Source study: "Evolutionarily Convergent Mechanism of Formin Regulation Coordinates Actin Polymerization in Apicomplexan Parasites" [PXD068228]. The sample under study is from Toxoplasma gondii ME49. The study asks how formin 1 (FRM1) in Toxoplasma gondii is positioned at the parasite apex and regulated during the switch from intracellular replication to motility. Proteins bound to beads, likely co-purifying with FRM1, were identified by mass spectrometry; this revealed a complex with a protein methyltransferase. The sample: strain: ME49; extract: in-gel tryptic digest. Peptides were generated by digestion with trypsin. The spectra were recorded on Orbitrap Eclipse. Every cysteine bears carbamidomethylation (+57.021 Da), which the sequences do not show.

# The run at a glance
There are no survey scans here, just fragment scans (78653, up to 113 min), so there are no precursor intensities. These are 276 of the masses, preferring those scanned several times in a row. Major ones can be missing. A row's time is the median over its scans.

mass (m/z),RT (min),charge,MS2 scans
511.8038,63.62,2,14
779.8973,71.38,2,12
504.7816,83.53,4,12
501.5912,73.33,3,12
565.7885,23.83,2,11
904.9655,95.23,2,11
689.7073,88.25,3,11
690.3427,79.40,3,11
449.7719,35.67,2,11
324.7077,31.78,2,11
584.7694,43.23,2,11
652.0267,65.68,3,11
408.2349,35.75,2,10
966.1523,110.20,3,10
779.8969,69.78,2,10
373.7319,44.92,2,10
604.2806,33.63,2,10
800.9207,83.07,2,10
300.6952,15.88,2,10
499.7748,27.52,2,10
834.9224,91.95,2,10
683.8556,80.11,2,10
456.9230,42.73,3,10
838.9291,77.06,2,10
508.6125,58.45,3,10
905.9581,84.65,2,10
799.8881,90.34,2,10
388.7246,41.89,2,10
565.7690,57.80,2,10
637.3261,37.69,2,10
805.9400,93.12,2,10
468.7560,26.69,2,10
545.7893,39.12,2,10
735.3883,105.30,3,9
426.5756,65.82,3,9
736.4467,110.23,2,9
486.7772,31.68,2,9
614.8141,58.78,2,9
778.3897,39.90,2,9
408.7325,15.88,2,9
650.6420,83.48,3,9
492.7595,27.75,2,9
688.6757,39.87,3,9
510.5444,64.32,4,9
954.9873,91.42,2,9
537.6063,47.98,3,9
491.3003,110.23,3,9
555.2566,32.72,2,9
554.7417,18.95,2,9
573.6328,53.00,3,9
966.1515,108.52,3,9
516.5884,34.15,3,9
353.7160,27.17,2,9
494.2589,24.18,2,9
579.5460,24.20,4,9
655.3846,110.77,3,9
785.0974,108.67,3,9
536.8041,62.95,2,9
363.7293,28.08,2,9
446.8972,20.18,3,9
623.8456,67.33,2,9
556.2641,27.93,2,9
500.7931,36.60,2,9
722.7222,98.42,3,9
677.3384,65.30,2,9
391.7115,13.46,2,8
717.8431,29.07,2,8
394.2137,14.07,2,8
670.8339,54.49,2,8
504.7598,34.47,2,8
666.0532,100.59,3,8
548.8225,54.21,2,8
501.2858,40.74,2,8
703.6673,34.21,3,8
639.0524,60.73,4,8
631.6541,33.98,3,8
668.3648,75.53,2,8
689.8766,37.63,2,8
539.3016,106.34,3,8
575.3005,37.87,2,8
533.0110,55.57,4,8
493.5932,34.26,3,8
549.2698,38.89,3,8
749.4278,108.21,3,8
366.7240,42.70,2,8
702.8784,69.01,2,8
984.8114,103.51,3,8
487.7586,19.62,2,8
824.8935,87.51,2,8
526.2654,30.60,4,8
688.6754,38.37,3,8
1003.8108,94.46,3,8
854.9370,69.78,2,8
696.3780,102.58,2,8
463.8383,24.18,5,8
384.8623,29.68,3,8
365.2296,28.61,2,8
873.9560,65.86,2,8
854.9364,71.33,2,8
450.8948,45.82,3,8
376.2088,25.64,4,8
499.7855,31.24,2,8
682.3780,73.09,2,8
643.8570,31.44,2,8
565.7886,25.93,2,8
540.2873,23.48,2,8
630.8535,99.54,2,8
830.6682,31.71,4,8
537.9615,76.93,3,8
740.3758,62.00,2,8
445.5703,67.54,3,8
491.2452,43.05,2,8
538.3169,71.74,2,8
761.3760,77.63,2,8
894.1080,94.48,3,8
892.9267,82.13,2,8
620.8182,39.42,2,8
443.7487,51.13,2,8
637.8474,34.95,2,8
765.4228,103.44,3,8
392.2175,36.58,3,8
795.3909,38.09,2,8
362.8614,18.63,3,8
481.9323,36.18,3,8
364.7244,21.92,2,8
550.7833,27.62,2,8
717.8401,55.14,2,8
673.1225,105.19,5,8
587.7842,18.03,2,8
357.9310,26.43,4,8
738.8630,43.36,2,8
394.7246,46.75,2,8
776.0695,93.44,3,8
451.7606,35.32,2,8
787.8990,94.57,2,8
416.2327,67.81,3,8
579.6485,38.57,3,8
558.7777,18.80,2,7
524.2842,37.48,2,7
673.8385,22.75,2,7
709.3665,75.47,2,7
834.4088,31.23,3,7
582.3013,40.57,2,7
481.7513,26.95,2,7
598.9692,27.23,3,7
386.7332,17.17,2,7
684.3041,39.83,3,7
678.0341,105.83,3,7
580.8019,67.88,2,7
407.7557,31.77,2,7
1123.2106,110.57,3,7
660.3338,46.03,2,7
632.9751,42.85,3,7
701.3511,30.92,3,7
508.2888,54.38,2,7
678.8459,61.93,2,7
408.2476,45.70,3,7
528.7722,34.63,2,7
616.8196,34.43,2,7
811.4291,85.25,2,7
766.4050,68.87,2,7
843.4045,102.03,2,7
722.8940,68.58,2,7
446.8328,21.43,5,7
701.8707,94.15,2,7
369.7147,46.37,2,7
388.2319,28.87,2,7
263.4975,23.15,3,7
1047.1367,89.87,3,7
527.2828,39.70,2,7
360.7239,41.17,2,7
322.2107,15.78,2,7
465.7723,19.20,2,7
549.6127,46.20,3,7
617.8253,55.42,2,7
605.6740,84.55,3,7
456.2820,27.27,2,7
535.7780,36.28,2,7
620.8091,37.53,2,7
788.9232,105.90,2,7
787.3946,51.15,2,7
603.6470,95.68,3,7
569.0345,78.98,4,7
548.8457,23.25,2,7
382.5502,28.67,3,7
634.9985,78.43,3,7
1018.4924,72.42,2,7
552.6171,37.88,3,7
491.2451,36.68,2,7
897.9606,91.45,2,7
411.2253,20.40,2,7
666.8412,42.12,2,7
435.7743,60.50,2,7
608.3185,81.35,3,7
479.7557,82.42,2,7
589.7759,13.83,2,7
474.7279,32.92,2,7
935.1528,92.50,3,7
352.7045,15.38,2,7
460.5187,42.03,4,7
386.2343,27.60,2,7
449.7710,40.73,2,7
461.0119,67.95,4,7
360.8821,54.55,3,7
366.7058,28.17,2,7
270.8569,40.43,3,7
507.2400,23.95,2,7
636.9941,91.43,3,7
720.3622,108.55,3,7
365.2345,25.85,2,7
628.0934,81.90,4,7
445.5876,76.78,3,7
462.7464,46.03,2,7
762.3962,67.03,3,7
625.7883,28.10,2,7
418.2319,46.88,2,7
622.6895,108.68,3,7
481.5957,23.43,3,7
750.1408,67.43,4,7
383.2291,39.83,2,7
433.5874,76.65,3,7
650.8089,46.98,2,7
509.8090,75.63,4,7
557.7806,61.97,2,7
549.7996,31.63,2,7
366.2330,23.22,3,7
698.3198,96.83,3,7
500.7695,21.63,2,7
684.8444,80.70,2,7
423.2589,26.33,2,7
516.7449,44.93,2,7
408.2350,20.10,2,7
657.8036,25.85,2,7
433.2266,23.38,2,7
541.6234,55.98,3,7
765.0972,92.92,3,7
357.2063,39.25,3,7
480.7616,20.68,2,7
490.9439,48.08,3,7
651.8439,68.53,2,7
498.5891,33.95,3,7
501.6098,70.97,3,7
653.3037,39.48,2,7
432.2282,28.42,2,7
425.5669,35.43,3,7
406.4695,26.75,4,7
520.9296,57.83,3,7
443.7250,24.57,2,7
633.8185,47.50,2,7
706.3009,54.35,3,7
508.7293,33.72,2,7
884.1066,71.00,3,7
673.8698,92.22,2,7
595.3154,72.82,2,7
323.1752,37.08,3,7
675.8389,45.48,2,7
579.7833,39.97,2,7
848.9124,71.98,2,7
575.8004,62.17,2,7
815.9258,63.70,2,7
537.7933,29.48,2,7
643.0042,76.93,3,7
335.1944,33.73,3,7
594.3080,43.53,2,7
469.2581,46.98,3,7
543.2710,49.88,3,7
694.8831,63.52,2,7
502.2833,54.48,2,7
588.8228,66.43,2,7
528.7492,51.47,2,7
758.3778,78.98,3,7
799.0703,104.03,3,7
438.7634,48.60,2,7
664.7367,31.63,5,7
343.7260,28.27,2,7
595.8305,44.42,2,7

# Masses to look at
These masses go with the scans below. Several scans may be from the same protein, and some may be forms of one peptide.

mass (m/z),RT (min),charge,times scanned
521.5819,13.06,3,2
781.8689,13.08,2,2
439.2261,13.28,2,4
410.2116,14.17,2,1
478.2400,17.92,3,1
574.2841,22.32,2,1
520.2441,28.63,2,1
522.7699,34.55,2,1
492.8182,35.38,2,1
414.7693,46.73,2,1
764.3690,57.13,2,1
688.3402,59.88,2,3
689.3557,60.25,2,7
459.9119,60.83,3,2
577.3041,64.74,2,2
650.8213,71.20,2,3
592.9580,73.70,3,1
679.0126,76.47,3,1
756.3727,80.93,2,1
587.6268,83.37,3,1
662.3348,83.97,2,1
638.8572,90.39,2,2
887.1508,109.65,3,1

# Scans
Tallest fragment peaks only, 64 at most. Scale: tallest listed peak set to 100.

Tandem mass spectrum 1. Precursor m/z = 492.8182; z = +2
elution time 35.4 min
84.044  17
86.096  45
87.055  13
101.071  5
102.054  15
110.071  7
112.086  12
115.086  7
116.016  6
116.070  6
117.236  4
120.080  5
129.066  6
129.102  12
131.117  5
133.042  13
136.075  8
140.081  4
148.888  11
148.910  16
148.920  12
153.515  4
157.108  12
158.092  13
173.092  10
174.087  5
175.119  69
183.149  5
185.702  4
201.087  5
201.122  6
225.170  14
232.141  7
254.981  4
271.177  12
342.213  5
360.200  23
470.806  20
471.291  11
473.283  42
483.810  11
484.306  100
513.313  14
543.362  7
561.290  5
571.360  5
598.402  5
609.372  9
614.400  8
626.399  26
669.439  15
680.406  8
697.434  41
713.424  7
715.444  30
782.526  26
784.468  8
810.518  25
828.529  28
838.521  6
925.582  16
Match: RLTAALALR
Probability: 99%
Next best: none in contention
Interpreted peaks: 484.306 -> parent-NH3++; 175.119 -> y1; 86.096 -> Imm-L/I; 697.434 -> b7; 715.444 -> y7; 828.529 -> y8; 782.526 -> a8; 626.399 -> b6; 810.518 -> b8; 669.439 -> a7; 513.313 -> b5; 158.092 -> y1-NH3; 271.177 -> y2-NH3; 157.108 -> y1-H2O; 112.086 -> Imm-R-NH3; 483.810 -> parent-H2O++; 173.092 -> TA internal; 609.372 -> b6-NH3; 614.400 -> y6; 680.406 -> b7-NH3; 543.362 -> y5; 342.213 -> y3-NH3; 598.402 -> a6

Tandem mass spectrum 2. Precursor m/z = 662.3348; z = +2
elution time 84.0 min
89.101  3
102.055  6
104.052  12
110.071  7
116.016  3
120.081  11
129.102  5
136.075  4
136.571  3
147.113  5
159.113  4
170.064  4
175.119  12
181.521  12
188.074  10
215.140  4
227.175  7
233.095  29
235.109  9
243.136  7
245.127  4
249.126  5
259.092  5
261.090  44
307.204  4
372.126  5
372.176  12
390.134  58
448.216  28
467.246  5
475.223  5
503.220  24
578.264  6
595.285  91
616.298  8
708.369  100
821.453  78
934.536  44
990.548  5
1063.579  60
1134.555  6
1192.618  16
Match: MEELLIFGSER
Probability: 99%
Next best: none in contention
Interpreted peaks: 708.369 -> y6; 595.285 -> y5; 821.453 -> y7; 1063.579 -> y9; 390.134 -> b3; 261.090 -> b2; 934.536 -> y8; 233.095 -> a2; 448.216 -> y4; 503.220 -> b4; 1192.618 -> y10; 175.119 -> y1; 372.176 -> EEL internal; 104.052 -> Imm-M; 120.081 -> Imm-F; 616.298 -> b5; 227.175 -> LL internal; 243.136 -> EL internal; 578.264 -> y5-NH3; 102.055 -> Imm-E; 475.223 -> a4; 372.126 -> b3-H2O; 259.092 -> EE internal; 215.140 -> EL-CO internal

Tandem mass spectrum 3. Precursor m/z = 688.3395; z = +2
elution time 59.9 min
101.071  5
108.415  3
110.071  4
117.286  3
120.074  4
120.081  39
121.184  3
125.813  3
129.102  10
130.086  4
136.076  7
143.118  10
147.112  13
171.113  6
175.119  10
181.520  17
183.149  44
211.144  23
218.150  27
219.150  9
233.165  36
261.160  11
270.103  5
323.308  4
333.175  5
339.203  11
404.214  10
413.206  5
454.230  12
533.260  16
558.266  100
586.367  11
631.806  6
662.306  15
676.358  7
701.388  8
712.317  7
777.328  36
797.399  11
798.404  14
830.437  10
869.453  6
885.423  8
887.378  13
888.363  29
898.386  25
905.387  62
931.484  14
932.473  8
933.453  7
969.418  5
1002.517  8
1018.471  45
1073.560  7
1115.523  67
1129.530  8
Match: LFPLQDEEADAK
Probability: 99%
Next best: none in contention
Interpreted peaks: 558.266 -> y10++; 1115.523 -> y10; 905.387 -> y8; 1018.471 -> y9; 183.149 -> PL-CO internal; 120.081 -> Imm-F; 233.165 -> a2; 777.328 -> y7; 888.363 -> y8-NH3; 218.150 -> y2; 211.144 -> PL internal; 533.260 -> y5; 662.306 -> y6; 147.112 -> y1; 887.378 -> y8-H2O; 454.230 -> PLQD internal; 339.203 -> PLQ internal; 261.160 -> b2; 129.102 -> y1-H2O; 404.214 -> y4; 712.317 -> PLQDEE internal; 631.806 -> y11++; 101.071 -> Imm-Q; 333.175 -> y3; 130.086 -> y1-NH3

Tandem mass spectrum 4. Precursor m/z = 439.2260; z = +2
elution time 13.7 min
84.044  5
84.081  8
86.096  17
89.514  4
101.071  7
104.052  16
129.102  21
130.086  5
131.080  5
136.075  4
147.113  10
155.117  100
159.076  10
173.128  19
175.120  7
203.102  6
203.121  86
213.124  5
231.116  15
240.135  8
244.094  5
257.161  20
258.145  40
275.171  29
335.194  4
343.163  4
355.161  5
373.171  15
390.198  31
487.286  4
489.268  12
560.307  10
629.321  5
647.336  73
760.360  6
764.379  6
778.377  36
Match: VMSAVDQK
Probability: 99%
Next best: none in contention
Interpreted peaks: 203.121 -> a2; 647.336 -> y6; 258.145 -> y2-NH3; 778.377 -> y7; 390.198 -> y3; 275.171 -> y2; 129.102 -> y1-H2O; 257.161 -> y2-H2O; 104.052 -> Imm-M; 231.116 -> b2; 373.171 -> y3-NH3; 489.268 -> y4; 560.307 -> y5; 147.113 -> y1; 159.076 -> SA internal; 84.081 -> Imm-K-NH3; 101.071 -> Imm-Q; 760.360 -> y7-H2O; 130.086 -> y1-NH3; 131.080 -> SA-CO internal; 244.094 -> DQ internal; 629.321 -> y6-H2O; 84.044 -> Imm-Q-NH3; 343.163 -> VDQ internal

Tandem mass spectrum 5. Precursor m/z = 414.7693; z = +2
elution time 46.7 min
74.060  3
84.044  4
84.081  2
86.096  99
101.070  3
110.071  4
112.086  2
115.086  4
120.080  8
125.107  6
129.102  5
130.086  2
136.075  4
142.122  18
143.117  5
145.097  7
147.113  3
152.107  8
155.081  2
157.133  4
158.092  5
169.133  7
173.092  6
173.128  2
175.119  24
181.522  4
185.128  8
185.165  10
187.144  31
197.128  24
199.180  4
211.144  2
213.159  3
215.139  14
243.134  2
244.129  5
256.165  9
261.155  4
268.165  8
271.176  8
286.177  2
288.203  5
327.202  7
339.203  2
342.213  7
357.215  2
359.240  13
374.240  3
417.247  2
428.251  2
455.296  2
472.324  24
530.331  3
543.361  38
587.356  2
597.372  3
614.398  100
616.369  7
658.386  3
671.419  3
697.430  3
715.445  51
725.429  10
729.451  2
Against scan 1, the neutral mass is about 156.10 Da lighter. Recurring here: that scan's y1, y5, y6 and y7. Moved by the same mass: that scan's b5 to 357.215 (b4 here).
Match: LTAALALR
Probability: 99%
Next best: none in contention
Interpreted peaks: 614.398 -> y6; 86.096 -> Imm-L/I; 715.445 -> y7; 543.361 -> y5; 187.144 -> a2; 472.324 -> y4; 175.119 -> y1; 197.128 -> b2-H2O; 215.139 -> b2; 359.240 -> y3; 256.165 -> AAL internal; 268.165 -> b3-H2O; 185.128 -> AL internal; 271.176 -> y2-NH3; 145.097 -> TA-CO internal; 342.213 -> y3-NH3; 327.202 -> AALA internal; 173.092 -> TA internal; 288.203 -> y2; 158.092 -> y1-NH3; 244.129 -> TAA internal; 157.133 -> AL-CO internal; 697.430 -> y7-H2O; 74.060 -> Imm-T; 597.372 -> y6-NH3; 455.296 -> y4-NH3; 286.177 -> b3; 339.203 -> b4-H2O; 357.215 -> b4; 112.086 -> Imm-R-NH3; 155.081 -> TA-H2O internal

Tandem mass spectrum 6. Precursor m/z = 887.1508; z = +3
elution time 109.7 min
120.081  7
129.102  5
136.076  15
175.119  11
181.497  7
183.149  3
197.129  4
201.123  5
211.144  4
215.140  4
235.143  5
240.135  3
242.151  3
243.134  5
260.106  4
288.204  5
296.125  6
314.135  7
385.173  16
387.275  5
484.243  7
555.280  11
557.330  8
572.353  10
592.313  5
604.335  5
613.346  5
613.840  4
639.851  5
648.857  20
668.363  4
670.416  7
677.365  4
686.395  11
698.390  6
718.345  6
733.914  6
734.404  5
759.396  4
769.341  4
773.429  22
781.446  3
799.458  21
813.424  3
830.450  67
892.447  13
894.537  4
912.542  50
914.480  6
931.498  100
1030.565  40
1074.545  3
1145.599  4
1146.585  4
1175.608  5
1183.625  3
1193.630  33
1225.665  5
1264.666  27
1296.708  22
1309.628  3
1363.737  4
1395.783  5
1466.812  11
Match: KDLTVLEIPSEAVAYVTGSNGQVLR
Probability: 99%
Next best: none in contention
Interpreted peaks: 931.498 -> y9; 830.450 -> y8; 912.542 -> b8; 1030.565 -> y10; 1193.630 -> y11; 1264.666 -> y12; 773.429 -> y7; 1296.708 -> b12; 799.458 -> b7; 648.857 -> b12++; 385.173 -> PSEA internal; 136.076 -> Imm-Y; 175.119 -> y1; 686.395 -> y6; 1466.812 -> b14; 555.280 -> PSEAVA internal; 572.353 -> y5; 557.330 -> b5; 314.135 -> PSE internal; 670.416 -> b6; 484.243 -> PSEAV internal; 914.480 -> y9-NH3; 698.390 -> b13++; 296.125 -> PSE-H2O internal; 733.914 -> b14++; 243.134 -> LE internal; 288.204 -> y2; 1225.665 -> b11; 1395.783 -> b13; 201.123 -> TV internal; 604.335 -> b11-H2O++; 639.851 -> b12-H2O++; 387.275 -> y3; 211.144 -> IP internal; 1363.737 -> y13; 197.129 -> LT-H2O internal; 894.537 -> b8-H2O; 215.140 -> LT internal; 781.446 -> b7-H2O; 813.424 -> y8-NH3; 183.149 -> IP-CO internal; 242.151 -> AVA internal

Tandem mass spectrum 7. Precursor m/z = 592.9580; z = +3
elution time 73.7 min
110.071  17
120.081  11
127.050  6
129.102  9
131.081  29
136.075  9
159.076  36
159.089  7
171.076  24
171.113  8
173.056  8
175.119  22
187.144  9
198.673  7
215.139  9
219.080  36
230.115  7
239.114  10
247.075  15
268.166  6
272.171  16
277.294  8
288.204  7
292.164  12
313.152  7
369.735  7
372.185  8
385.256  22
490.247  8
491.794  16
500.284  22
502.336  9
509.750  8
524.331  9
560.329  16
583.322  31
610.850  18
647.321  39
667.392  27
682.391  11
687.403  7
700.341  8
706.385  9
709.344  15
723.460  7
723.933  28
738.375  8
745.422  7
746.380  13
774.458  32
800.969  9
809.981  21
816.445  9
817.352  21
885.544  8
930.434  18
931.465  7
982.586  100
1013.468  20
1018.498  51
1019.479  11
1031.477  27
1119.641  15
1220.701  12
Match: DGEFRPDLTVM(ox)DIPR
Probability: 99%
Next best: none in contention
Interpreted peaks: 647.321 -> y5; 583.322 -> y5-CH4SO; 1031.477 -> b9; 385.256 -> y3; 175.119 -> y1; 500.284 -> y4; 817.352 -> b7; 1013.468 -> b9-H2O; 930.434 -> b8; 272.171 -> y2; 746.380 -> y6; 682.391 -> y6-CH4SO; 120.081 -> Imm-F; 706.385 -> y12-CH4SO++; 173.056 -> b2; 738.375 -> y12++

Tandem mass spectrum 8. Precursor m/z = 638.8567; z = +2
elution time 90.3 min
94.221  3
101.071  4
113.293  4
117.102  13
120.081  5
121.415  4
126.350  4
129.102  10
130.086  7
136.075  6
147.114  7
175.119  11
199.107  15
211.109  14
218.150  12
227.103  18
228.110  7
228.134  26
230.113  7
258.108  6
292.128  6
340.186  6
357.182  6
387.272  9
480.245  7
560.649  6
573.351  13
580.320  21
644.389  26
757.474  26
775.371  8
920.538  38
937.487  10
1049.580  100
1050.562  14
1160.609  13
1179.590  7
Match: VQEYLAWLVR
Probability: 99%
Next best: none in contention
Interpreted peaks: 1049.580 -> y8; 920.538 -> y7; 228.134 -> b2; 644.389 -> y5; 757.474 -> y6; 580.320 -> y9-H2O++; 211.109 -> b2-NH3; 573.351 -> y4; 1160.609 -> y9-NH3; 175.119 -> y1; 387.272 -> y3; 230.113 -> QE-CO internal; 136.075 -> Imm-Y; 258.108 -> QE internal; 101.071 -> Imm-Q

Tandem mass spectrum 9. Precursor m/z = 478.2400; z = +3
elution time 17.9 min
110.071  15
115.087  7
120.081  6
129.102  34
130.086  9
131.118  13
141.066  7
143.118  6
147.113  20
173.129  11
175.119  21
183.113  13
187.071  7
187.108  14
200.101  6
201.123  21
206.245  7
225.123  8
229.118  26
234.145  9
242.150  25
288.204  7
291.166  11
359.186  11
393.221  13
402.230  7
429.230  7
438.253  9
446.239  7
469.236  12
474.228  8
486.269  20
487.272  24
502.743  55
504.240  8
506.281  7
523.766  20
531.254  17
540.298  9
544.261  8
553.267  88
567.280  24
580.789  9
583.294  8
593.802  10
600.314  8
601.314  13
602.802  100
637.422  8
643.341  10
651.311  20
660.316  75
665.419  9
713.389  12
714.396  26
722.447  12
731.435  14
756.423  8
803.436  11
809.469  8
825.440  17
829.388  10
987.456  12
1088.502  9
Match: LDVTGTEEQRER
Probability: 99%
Next best: none in contention
Interpreted peaks: 602.802 -> y10++; 553.267 -> y9++; 660.316 -> y11++; 502.743 -> y8++; 229.118 -> b2; 175.119 -> y1; 201.123 -> a2; 651.311 -> y11-H2O++; 987.456 -> y8-NH3; 359.186 -> y5++; 593.802 -> y10-H2O++; 829.388 -> y6-NH3; 1088.502 -> y9-NH3; 544.261 -> y9-H2O++; 474.228 -> y7++; 429.230 -> b4

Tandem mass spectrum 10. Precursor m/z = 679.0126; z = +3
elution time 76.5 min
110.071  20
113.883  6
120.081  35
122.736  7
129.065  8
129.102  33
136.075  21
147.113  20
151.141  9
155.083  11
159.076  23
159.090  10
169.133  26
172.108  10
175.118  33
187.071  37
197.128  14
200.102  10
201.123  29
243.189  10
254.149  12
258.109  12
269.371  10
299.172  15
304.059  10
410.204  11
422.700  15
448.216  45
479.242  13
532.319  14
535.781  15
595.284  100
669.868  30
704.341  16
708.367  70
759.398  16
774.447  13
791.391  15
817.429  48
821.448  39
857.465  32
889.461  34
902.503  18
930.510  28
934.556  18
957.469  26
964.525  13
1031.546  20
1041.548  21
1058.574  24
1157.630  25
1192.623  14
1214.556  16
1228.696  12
Relative to scan 2, this peptide measures about 711.36 Da heavier. Recurring here: scan 2's y1, y4, y5, y6, y7 and y10. Shifted by that mass: scan 2's b4 to 1214.556 (b12 here).
Match: DAAPVGGKM(ox)EELLIFGSER
Probability: 99%
Next best: none in contention
Interpreted peaks: 595.284 -> y5; 708.367 -> y6; 448.216 -> y4; 821.448 -> y7; 187.071 -> b2; 120.081 -> Imm-F; 889.461 -> y16++; 175.118 -> y1; 857.465 -> y16-CH4SO++; 159.076 -> a2; 759.398 -> y14-CH4SO++; 1214.556 -> b12; 791.391 -> y14++; 1192.623 -> y10; 254.149 -> PVG internal; 258.109 -> b3

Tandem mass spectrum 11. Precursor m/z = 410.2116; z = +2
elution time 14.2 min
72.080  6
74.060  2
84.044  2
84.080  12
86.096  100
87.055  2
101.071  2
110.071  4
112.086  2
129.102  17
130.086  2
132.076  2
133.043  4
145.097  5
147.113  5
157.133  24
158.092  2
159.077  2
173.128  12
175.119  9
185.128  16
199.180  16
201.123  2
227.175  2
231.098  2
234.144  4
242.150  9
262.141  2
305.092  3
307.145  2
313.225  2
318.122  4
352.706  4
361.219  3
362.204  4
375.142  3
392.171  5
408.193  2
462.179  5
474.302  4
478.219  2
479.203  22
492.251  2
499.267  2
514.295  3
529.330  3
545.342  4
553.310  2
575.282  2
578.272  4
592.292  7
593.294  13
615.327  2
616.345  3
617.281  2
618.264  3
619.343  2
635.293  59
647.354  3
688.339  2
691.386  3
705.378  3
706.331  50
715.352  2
Match: IAGVSGCR
Probability: 99%
Next best: none in contention
Interpreted peaks: 86.096 -> Imm-L/I; 635.293 -> y6; 706.331 -> y7; 157.133 -> a2; 479.203 -> y4; 185.128 -> b2; 242.150 -> b3; 175.119 -> y1; 72.080 -> Imm-V; 392.171 -> y3; 462.179 -> y4-NH3; 578.272 -> y5; 318.122 -> y2-NH3; 133.043 -> Imm-C(cam); 375.142 -> y3-NH3; 618.264 -> y6-NH3; 305.092 -> SGC internal; 617.281 -> y6-H2O; 158.092 -> y1-NH3; 112.086 -> Imm-R-NH3; 231.098 -> y4-H2O++

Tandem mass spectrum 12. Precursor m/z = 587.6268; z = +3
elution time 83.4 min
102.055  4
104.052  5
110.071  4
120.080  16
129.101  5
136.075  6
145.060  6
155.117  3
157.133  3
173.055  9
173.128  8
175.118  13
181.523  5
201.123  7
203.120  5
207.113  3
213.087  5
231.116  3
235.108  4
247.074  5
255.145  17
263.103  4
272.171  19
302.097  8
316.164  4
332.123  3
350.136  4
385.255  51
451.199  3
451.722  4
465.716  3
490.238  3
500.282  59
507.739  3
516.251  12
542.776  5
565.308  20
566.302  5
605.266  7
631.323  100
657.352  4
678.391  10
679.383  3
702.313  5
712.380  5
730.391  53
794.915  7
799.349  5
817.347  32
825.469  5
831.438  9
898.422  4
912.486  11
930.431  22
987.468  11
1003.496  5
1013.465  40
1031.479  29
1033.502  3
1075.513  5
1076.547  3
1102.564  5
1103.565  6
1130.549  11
Against scan 7, the neutral mass is about 15.99 Da lighter. The peaks in common include that scan's b2, b7, b8, b9, y1, y2, y3 and y4. Moved by the same mass: scan 7's y5 to 631.323, y6 to 730.391.
Match: DGEFRPDLTVMDIPR
Probability: 99%
Next best: none in contention
Interpreted peaks: 631.323 -> y5; 500.282 -> y4; 730.391 -> y6; 385.255 -> y3; 1013.465 -> b9-H2O; 817.347 -> b7; 1031.479 -> b9; 930.431 -> b8; 272.171 -> y2; 255.145 -> y2-NH3; 120.080 -> Imm-F; 175.118 -> y1; 1130.549 -> b10; 831.438 -> y7; 173.055 -> b2; 173.128 -> TV-CO internal; 302.097 -> b3; 794.915 -> y13++; 201.123 -> TV internal; 605.266 -> b5; 145.060 -> a2; 712.380 -> y6-H2O; 702.313 -> b6; 203.120 -> VM-CO internal; 104.052 -> Imm-M; 247.074 -> MD internal; 213.087 -> PD internal; 102.055 -> Imm-E; 316.164 -> y5++; 465.716 -> b8++; 490.238 -> GEFR internal; 231.116 -> VM internal

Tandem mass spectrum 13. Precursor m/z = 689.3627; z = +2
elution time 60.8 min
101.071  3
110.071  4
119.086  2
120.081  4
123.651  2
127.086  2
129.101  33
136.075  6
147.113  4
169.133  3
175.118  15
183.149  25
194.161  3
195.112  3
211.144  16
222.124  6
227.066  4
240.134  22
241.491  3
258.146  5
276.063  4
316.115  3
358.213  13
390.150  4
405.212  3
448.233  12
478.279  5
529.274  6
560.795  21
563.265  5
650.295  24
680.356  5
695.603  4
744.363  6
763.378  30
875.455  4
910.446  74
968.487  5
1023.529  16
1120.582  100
Match: EKPIFLSDICR
Probability: 99%
Next best: none in contention
Interpreted peaks: 1120.582 -> y9; 910.446 -> y7; 763.378 -> y6; 183.149 -> PI-CO internal; 650.295 -> y5; 240.134 -> b2-H2O; 560.795 -> y9++; 211.144 -> PI internal; 1023.529 -> y8; 175.118 -> y1; 358.213 -> PIF internal; 448.233 -> y3; 563.265 -> y4; 680.356 -> parent-H2O++; 258.146 -> b2; 120.081 -> Imm-F

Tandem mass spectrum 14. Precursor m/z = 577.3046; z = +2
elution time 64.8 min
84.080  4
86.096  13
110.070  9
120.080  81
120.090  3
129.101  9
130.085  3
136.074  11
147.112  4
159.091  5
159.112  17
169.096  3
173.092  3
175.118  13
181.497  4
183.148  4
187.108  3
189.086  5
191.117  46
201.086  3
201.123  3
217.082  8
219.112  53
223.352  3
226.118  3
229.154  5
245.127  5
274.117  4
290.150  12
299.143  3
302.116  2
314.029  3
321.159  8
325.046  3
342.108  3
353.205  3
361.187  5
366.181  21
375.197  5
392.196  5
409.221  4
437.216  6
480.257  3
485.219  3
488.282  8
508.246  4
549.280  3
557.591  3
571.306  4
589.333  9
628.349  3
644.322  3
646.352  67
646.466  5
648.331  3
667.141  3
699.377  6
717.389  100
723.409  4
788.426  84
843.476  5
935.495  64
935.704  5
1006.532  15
Match: FAFAAGTLAER
Probability: 99%
Next best: none in contention
Interpreted peaks: 717.389 -> y7; 788.426 -> y8; 120.080 -> Imm-F; 646.352 -> y6; 935.495 -> y9; 219.112 -> b2; 191.117 -> a2; 366.181 -> b3; 1006.532 -> y10; 175.118 -> y1; 86.096 -> Imm-L/I; 290.150 -> AFA internal; 589.333 -> y5; 488.282 -> y4; 699.377 -> y7-H2O; 437.216 -> b4; 375.197 -> y3; 361.187 -> AFAA internal; 409.221 -> a4; 173.092 -> AE-CO internal; 201.086 -> AE internal

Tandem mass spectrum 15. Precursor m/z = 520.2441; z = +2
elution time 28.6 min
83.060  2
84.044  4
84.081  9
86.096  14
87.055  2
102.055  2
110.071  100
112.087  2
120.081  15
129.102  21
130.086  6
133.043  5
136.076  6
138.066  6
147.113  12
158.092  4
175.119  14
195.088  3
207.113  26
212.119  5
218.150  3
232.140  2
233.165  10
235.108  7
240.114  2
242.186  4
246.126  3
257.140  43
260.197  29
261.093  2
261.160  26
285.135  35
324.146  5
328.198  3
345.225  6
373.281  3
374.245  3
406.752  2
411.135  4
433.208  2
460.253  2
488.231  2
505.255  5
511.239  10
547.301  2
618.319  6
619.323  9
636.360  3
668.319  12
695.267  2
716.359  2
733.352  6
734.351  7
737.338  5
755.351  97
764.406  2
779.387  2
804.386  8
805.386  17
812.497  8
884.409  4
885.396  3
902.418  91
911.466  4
Match: HFSYCLGR
Probability: 99%
Next best: none in contention
Interpreted peaks: 110.071 -> Imm-H; 755.351 -> y6; 902.418 -> y7; 257.140 -> a2; 285.135 -> b2; 120.081 -> Imm-F; 86.096 -> Imm-L/I; 175.119 -> y1; 668.319 -> y5; 511.239 -> parent-H2O++; 136.076 -> Imm-Y; 345.225 -> y3; 505.255 -> y4; 133.043 -> Imm-C(cam); 737.338 -> y6-H2O; 884.409 -> y7-H2O; 158.092 -> y1-NH3; 411.135 -> SYC internal; 885.396 -> y7-NH3; 328.198 -> y3-NH3; 232.140 -> y2; 112.087 -> Imm-R-NH3; 488.231 -> y4-NH3; 695.267 -> b5
Probably co-isolated: SFADSADVAR (2+, m/z 519.75): 235.108 -> b2; 460.253 -> y4; 618.319 -> y6; 733.352 -> y7; 804.386 -> y8

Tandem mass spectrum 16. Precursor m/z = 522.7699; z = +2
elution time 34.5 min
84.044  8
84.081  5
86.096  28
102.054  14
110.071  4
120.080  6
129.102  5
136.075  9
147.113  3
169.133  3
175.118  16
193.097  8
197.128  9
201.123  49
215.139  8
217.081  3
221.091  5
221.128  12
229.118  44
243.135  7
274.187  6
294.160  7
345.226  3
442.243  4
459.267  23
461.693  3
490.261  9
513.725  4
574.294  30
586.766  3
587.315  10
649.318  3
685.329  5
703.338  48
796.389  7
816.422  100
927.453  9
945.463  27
Match: VELEDNGLR
Probability: 99%
Next best: none in contention
Interpreted peaks: 816.422 -> y7; 201.123 -> a2; 703.338 -> y6; 229.118 -> b2; 574.294 -> y5; 86.096 -> Imm-L/I; 945.463 -> y8; 459.267 -> y4; 175.118 -> y1; 102.054 -> Imm-E; 927.453 -> y8-H2O; 84.044 -> Imm-E-H2O; 215.139 -> EL-CO internal; 243.135 -> EL internal; 685.329 -> y6-H2O; 442.243 -> y4-NH3; 345.226 -> y3

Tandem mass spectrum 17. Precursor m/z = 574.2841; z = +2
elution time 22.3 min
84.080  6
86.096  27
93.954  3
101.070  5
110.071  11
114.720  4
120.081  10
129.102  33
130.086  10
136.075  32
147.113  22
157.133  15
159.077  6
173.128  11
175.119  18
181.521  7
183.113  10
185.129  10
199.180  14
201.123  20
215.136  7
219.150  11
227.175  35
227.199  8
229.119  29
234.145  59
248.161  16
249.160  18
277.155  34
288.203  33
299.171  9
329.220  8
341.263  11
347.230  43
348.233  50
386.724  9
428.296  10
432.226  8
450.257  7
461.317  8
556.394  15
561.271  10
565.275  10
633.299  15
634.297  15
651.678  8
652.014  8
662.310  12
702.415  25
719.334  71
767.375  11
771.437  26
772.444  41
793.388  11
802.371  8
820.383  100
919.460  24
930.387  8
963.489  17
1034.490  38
Match: LDVTGTEEQR
Probability: 99%
Next best: none in contention
Interpreted peaks: 820.383 -> y7; 719.334 -> y6; 1034.490 -> y9; 229.119 -> b2; 86.096 -> Imm-L/I; 919.460 -> y8; 201.123 -> a2; 175.119 -> y1; 662.310 -> y5; 561.271 -> y4; 565.275 -> parent-H2O++; 432.226 -> y3; 802.371 -> y7-H2O; 101.070 -> Imm-Q

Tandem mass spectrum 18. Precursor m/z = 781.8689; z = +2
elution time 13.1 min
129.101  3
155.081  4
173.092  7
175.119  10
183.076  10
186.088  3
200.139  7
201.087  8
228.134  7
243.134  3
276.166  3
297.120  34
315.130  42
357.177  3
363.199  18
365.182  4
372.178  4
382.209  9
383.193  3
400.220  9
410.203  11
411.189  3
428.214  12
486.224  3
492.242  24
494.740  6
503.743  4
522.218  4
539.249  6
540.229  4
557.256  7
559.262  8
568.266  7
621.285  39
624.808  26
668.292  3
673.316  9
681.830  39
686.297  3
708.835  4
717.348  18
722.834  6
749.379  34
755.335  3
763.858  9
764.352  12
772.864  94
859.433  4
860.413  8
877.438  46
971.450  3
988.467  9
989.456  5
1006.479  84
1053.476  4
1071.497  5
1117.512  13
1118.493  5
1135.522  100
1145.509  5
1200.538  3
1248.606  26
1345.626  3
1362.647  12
Match: EANLEEQKEESTR
Probability: 99%
Next best: none in contention
Interpreted peaks: 1135.522 -> y9; 772.864 -> parent-H2O++; 1006.479 -> y8; 877.438 -> y7; 315.130 -> b3; 681.830 -> y11++; 621.285 -> y5; 749.379 -> y6; 297.120 -> b3-H2O; 1248.606 -> y10; 624.808 -> y10++; 492.242 -> y4; 363.199 -> y3; 717.348 -> y12++; 1117.512 -> y9-H2O; 1362.647 -> y11; 428.214 -> b4; 410.203 -> b4-H2O; 175.119 -> y1; 183.076 -> b2-H2O; 988.467 -> y8-H2O; 400.220 -> a4; 673.316 -> y11-NH3++; 860.413 -> y7-NH3; 559.262 -> y9-H2O++; 201.087 -> b2; 568.266 -> y9++; 173.092 -> a2; 557.256 -> b5; 228.134 -> NL internal; 200.139 -> NL-CO internal; 539.249 -> b5-H2O; 494.740 -> y8-H2O++; 1118.493 -> y9-NH3; 989.456 -> y8-NH3; 1071.497 -> b9; 859.433 -> y7-H2O; 503.743 -> y8++; 1053.476 -> b9-H2O; 540.229 -> b5-NH3; 708.835 -> y12-NH3++; 372.178 -> LEE internal; 1345.626 -> y11-NH3; 1200.538 -> b10; 686.297 -> b6; 243.134 -> LE internal; 357.177 -> NLE internal; 411.189 -> b4-NH3; 276.166 -> y2; 186.088 -> AN internal; 668.292 -> b6-H2O

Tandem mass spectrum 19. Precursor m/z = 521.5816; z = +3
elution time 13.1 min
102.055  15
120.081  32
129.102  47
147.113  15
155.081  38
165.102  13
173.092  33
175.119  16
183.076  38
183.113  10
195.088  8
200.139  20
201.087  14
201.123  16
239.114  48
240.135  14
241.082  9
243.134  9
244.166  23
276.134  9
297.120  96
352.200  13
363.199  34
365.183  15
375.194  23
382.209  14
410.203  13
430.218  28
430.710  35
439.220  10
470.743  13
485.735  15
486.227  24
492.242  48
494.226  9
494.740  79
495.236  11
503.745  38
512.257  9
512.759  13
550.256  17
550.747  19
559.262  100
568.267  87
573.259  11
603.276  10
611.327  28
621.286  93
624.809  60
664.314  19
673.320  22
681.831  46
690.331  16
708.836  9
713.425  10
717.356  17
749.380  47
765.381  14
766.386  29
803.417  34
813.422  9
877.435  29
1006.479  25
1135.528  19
Same neutral mass as scan 18, at another charge and at about the same time. Shared peaks include scan 18's y7, y8, y8++, y9, y9++, y10++, y11++ and y12++.
Match: EANLEEQKEESTR
Probability: 99%
Next best: none in contention
Interpreted peaks: 559.262 -> y9-H2O++; 297.120 -> b3-H2O; 621.286 -> y5; 568.267 -> y9++; 494.740 -> y8-H2O++; 624.809 -> y10++; 492.242 -> y4; 749.380 -> y6; 681.831 -> y11++; 183.076 -> b2-H2O; 503.745 -> y8++; 430.710 -> y7-NH3++; 363.199 -> y3; 173.092 -> a2; 877.435 -> y7; 430.218 -> y7-H2O++; 1006.479 -> y8; 375.194 -> y6++; 673.320 -> y11-NH3++; 1135.528 -> y9; 717.356 -> y12++; 175.119 -> y1; 102.055 -> a1; 201.087 -> b2; 410.203 -> b4-H2O; 495.236 -> y8-NH3++; 439.220 -> y7++; 603.276 -> y5-H2O; 708.836 -> y12-NH3++; 243.134 -> LE internal

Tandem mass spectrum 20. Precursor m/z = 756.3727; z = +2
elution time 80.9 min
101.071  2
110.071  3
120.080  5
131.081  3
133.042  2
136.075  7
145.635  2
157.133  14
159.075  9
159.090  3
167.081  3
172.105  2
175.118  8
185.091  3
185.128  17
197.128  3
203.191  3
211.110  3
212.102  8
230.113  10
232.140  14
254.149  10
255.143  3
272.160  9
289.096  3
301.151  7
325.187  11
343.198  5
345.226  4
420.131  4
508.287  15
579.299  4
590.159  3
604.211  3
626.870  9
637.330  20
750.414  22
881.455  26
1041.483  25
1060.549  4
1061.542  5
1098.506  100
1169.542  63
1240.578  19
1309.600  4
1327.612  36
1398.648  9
Match: LASAAGCMLEYIGR
Probability: 99%
Next best: none in contention
Interpreted peaks: 1098.506 -> y9; 1169.542 -> y10; 1327.612 -> y12; 881.455 -> y7; 1041.483 -> y8; 750.414 -> y6; 637.330 -> y5; 1240.578 -> y11; 185.128 -> b2; 508.287 -> y4; 232.140 -> y2; 157.133 -> a2; 325.187 -> b4-H2O; 254.149 -> b3-H2O; 230.113 -> ASA internal; 1398.648 -> y13; 159.075 -> AS internal; 272.160 -> b3; 175.118 -> y1; 212.102 -> ASA-H2O internal; 136.075 -> Imm-Y; 301.151 -> ASAA internal; 343.198 -> b4; 1309.600 -> y12-H2O; 345.226 -> y3; 289.096 -> AGC internal; 131.081 -> AS-CO internal; 133.042 -> Imm-C(cam)

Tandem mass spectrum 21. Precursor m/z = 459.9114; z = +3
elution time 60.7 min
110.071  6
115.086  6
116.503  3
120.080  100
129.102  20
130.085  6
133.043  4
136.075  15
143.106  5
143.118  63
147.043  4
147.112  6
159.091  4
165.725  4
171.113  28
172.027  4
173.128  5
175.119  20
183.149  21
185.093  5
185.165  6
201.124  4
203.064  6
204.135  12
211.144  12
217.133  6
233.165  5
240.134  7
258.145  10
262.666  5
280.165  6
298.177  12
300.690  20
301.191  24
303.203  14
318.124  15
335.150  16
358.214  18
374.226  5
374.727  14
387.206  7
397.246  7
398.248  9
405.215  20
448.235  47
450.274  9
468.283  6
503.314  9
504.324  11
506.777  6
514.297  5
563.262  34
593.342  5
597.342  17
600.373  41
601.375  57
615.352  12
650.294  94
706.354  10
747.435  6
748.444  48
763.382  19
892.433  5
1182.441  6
Same neutral mass as scan 13, at another charge and at about the same time. Shared peaks include that scan's b2, y1, y3, y4, y5 and y6.
Match: EKPIFLSDICR
Probability: 99%
Next best: none in contention
Interpreted peaks: 120.080 -> Imm-F; 650.294 -> y5; 448.235 -> y3; 563.262 -> y4; 175.119 -> y1; 763.382 -> y6; 358.214 -> PIF internal; 597.342 -> b5-H2O; 335.150 -> y2; 318.124 -> y2-NH3; 615.352 -> b5; 258.145 -> b2; 450.274 -> b4-H2O; 240.134 -> b2-H2O; 468.283 -> b4; 892.433 -> y7-H2O; 133.043 -> Imm-C(cam)

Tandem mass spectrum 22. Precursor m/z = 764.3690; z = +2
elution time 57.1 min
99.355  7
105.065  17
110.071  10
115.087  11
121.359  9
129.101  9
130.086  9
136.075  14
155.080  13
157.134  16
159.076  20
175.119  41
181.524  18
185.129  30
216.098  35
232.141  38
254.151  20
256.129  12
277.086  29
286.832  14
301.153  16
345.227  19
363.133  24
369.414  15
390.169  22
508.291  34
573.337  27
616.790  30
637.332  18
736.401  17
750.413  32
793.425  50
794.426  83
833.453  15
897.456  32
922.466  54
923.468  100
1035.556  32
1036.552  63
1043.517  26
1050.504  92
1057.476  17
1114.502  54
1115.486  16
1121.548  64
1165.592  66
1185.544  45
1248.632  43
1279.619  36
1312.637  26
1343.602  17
Compared with scan 20, this peptide measures about 15.99 Da heavier. Recurring here: scan 20's b2, y1, y2, y3, y4, y5 and y6. Moved by the same mass: scan 20's y7 to 897.456, y8 to 1057.476, y9 to 1114.502, y10 to 1185.544, y12 to 1343.602.
Match: LASAAGCM(ox)LEYIGR
Probability: 99%
Next best: none in contention
Interpreted peaks: 1050.504 -> y9-CH4SO; 1121.548 -> y10-CH4SO; 1114.502 -> y9; 1185.544 -> y10; 175.119 -> y1; 232.141 -> y2; 1279.619 -> y12-CH4SO; 508.291 -> y4; 750.413 -> y6; 897.456 -> y7; 185.129 -> b2; 390.169 -> M(ox)LE internal; 254.151 -> b3-H2O; 345.227 -> y3; 637.332 -> y5; 1057.476 -> y8; 1343.602 -> y12; 157.134 -> a2; 301.153 -> ASAA internal; 833.453 -> y7-CH4SO; 136.075 -> Imm-Y
Probably co-isolated: SQM(ox)ELEGYGLVER (2+, m/z 763.86): 216.098 -> b2; 363.133 -> b3; 573.337 -> y5; 736.401 -> y6; 793.425 -> y7; 922.466 -> y8

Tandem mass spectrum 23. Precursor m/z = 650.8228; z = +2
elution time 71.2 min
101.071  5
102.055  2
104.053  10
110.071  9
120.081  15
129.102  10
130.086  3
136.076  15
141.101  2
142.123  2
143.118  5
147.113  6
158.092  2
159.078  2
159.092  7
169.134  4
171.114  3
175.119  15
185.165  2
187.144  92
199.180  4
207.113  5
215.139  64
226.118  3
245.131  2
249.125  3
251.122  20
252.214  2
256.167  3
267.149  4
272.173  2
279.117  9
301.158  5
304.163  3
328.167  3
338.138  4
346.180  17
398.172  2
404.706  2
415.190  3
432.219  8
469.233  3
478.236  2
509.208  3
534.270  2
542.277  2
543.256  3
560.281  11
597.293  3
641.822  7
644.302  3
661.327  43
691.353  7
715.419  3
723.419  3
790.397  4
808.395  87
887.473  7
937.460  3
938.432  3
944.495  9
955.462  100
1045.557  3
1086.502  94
Match: TLMFFTQQER
Probability: 99%
Next best: none in contention
Interpreted peaks: 955.462 -> y7; 1086.502 -> y8; 187.144 -> a2; 808.395 -> y6; 215.139 -> b2; 661.327 -> y5; 251.122 -> MF-CO internal; 346.180 -> b3; 175.119 -> y1; 120.081 -> Imm-F; 560.281 -> y4; 104.053 -> Imm-M; 279.117 -> MF internal; 432.219 -> y3; 641.822 -> parent-H2O++; 101.071 -> Imm-Q; 328.167 -> b3-H2O; 249.125 -> FT internal; 937.460 -> y7-H2O; 938.432 -> y7-NH3; 469.233 -> y7-H2O++; 304.163 -> y2; 415.190 -> y3-NH3; 543.256 -> y4-NH3; 644.302 -> y5-NH3; 478.236 -> y7++; 404.706 -> y6++; 245.131 -> LM internal; 102.055 -> Imm-E; 158.092 -> y1-NH3

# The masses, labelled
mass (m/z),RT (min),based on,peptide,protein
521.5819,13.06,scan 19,EANLEEQKEESTR,K Homology domain-containing protein (A0A7J6KGG1)
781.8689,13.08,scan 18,EANLEEQKEESTR,K Homology domain-containing protein (A0A7J6KGG1)
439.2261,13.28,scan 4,VMSAVDQK,K Homology domain-containing protein (A0A7J6KGG1)
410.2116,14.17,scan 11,IAGVSGCR,K Homology domain-containing protein (A0A7J6KGG1)
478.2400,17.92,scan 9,LDVTGTEEQRER,K Homology domain-containing protein (A0A7J6KGG1)
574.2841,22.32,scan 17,LDVTGTEEQR,K Homology domain-containing protein (A0A7J6KGG1)
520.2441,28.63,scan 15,HFSYCLGR,K Homology domain-containing protein (A0A7J6KGG1)
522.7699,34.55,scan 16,VELEDNGLR,K Homology domain-containing protein (A0A7J6KGG1)
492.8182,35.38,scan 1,RLTAALALR,K Homology domain-containing protein (A0A7J6KGG1)
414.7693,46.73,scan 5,LTAALALR,K Homology domain-containing protein (A0A7J6KGG1)
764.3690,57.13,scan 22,LASAAGCM(ox)LEYIGR,K Homology domain-containing protein (A0A7J6KGG1)
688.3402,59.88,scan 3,LFPLQDEEADAK,K Homology domain-containing protein (A0A7J6KGG1)
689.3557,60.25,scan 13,EKPIFLSDICR,K Homology domain-containing protein (A0A7J6KGG1)
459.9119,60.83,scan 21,EKPIFLSDICR,K Homology domain-containing protein (A0A7J6KGG1)
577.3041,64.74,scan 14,FAFAAGTLAER,K Homology domain-containing protein (A0A7J6KGG1)
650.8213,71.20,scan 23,TLMFFTQQER,K Homology domain-containing protein (A0A7J6KGG1)
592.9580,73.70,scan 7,DGEFRPDLTVM(ox)DIPR,K Homology domain-containing protein (A0A7J6KGG1)
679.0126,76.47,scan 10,DAAPVGGKM(ox)EELLIFGSER,K Homology domain-containing protein (A0A7J6KGG1)
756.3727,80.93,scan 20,LASAAGCMLEYIGR,K Homology domain-containing protein (A0A7J6KGG1)
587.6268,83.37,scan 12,DGEFRPDLTVMDIPR,K Homology domain-containing protein (A0A7J6KGG1)
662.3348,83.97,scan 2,MEELLIFGSER,K Homology domain-containing protein (A0A7J6KGG1)
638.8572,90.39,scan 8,VQEYLAWLVR,K Homology domain-containing protein (A0A7J6KGG1)
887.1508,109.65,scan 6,KDLTVLEIPSEAVAYVTGSNGQVLR,K Homology domain-containing protein (A0A7J6KGG1)

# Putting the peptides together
- Scans 1, 2, 3, 4, 5, 6, 7, 8, 9, 10, 11, 12, 13, 14, 15, 16, 17, 18, 19, 20, 21, 22 and 23: 19 peptides of K Homology domain-containing protein (TGRH88_021880, A0A7J6KGG1). These scans cover residues 211-239, 272-283, 288-312, 320-329, 377-395, 404-411, 419-427, 552-564, 576-583, 591-615, 618-627 and 630-655 of its 1492 residues.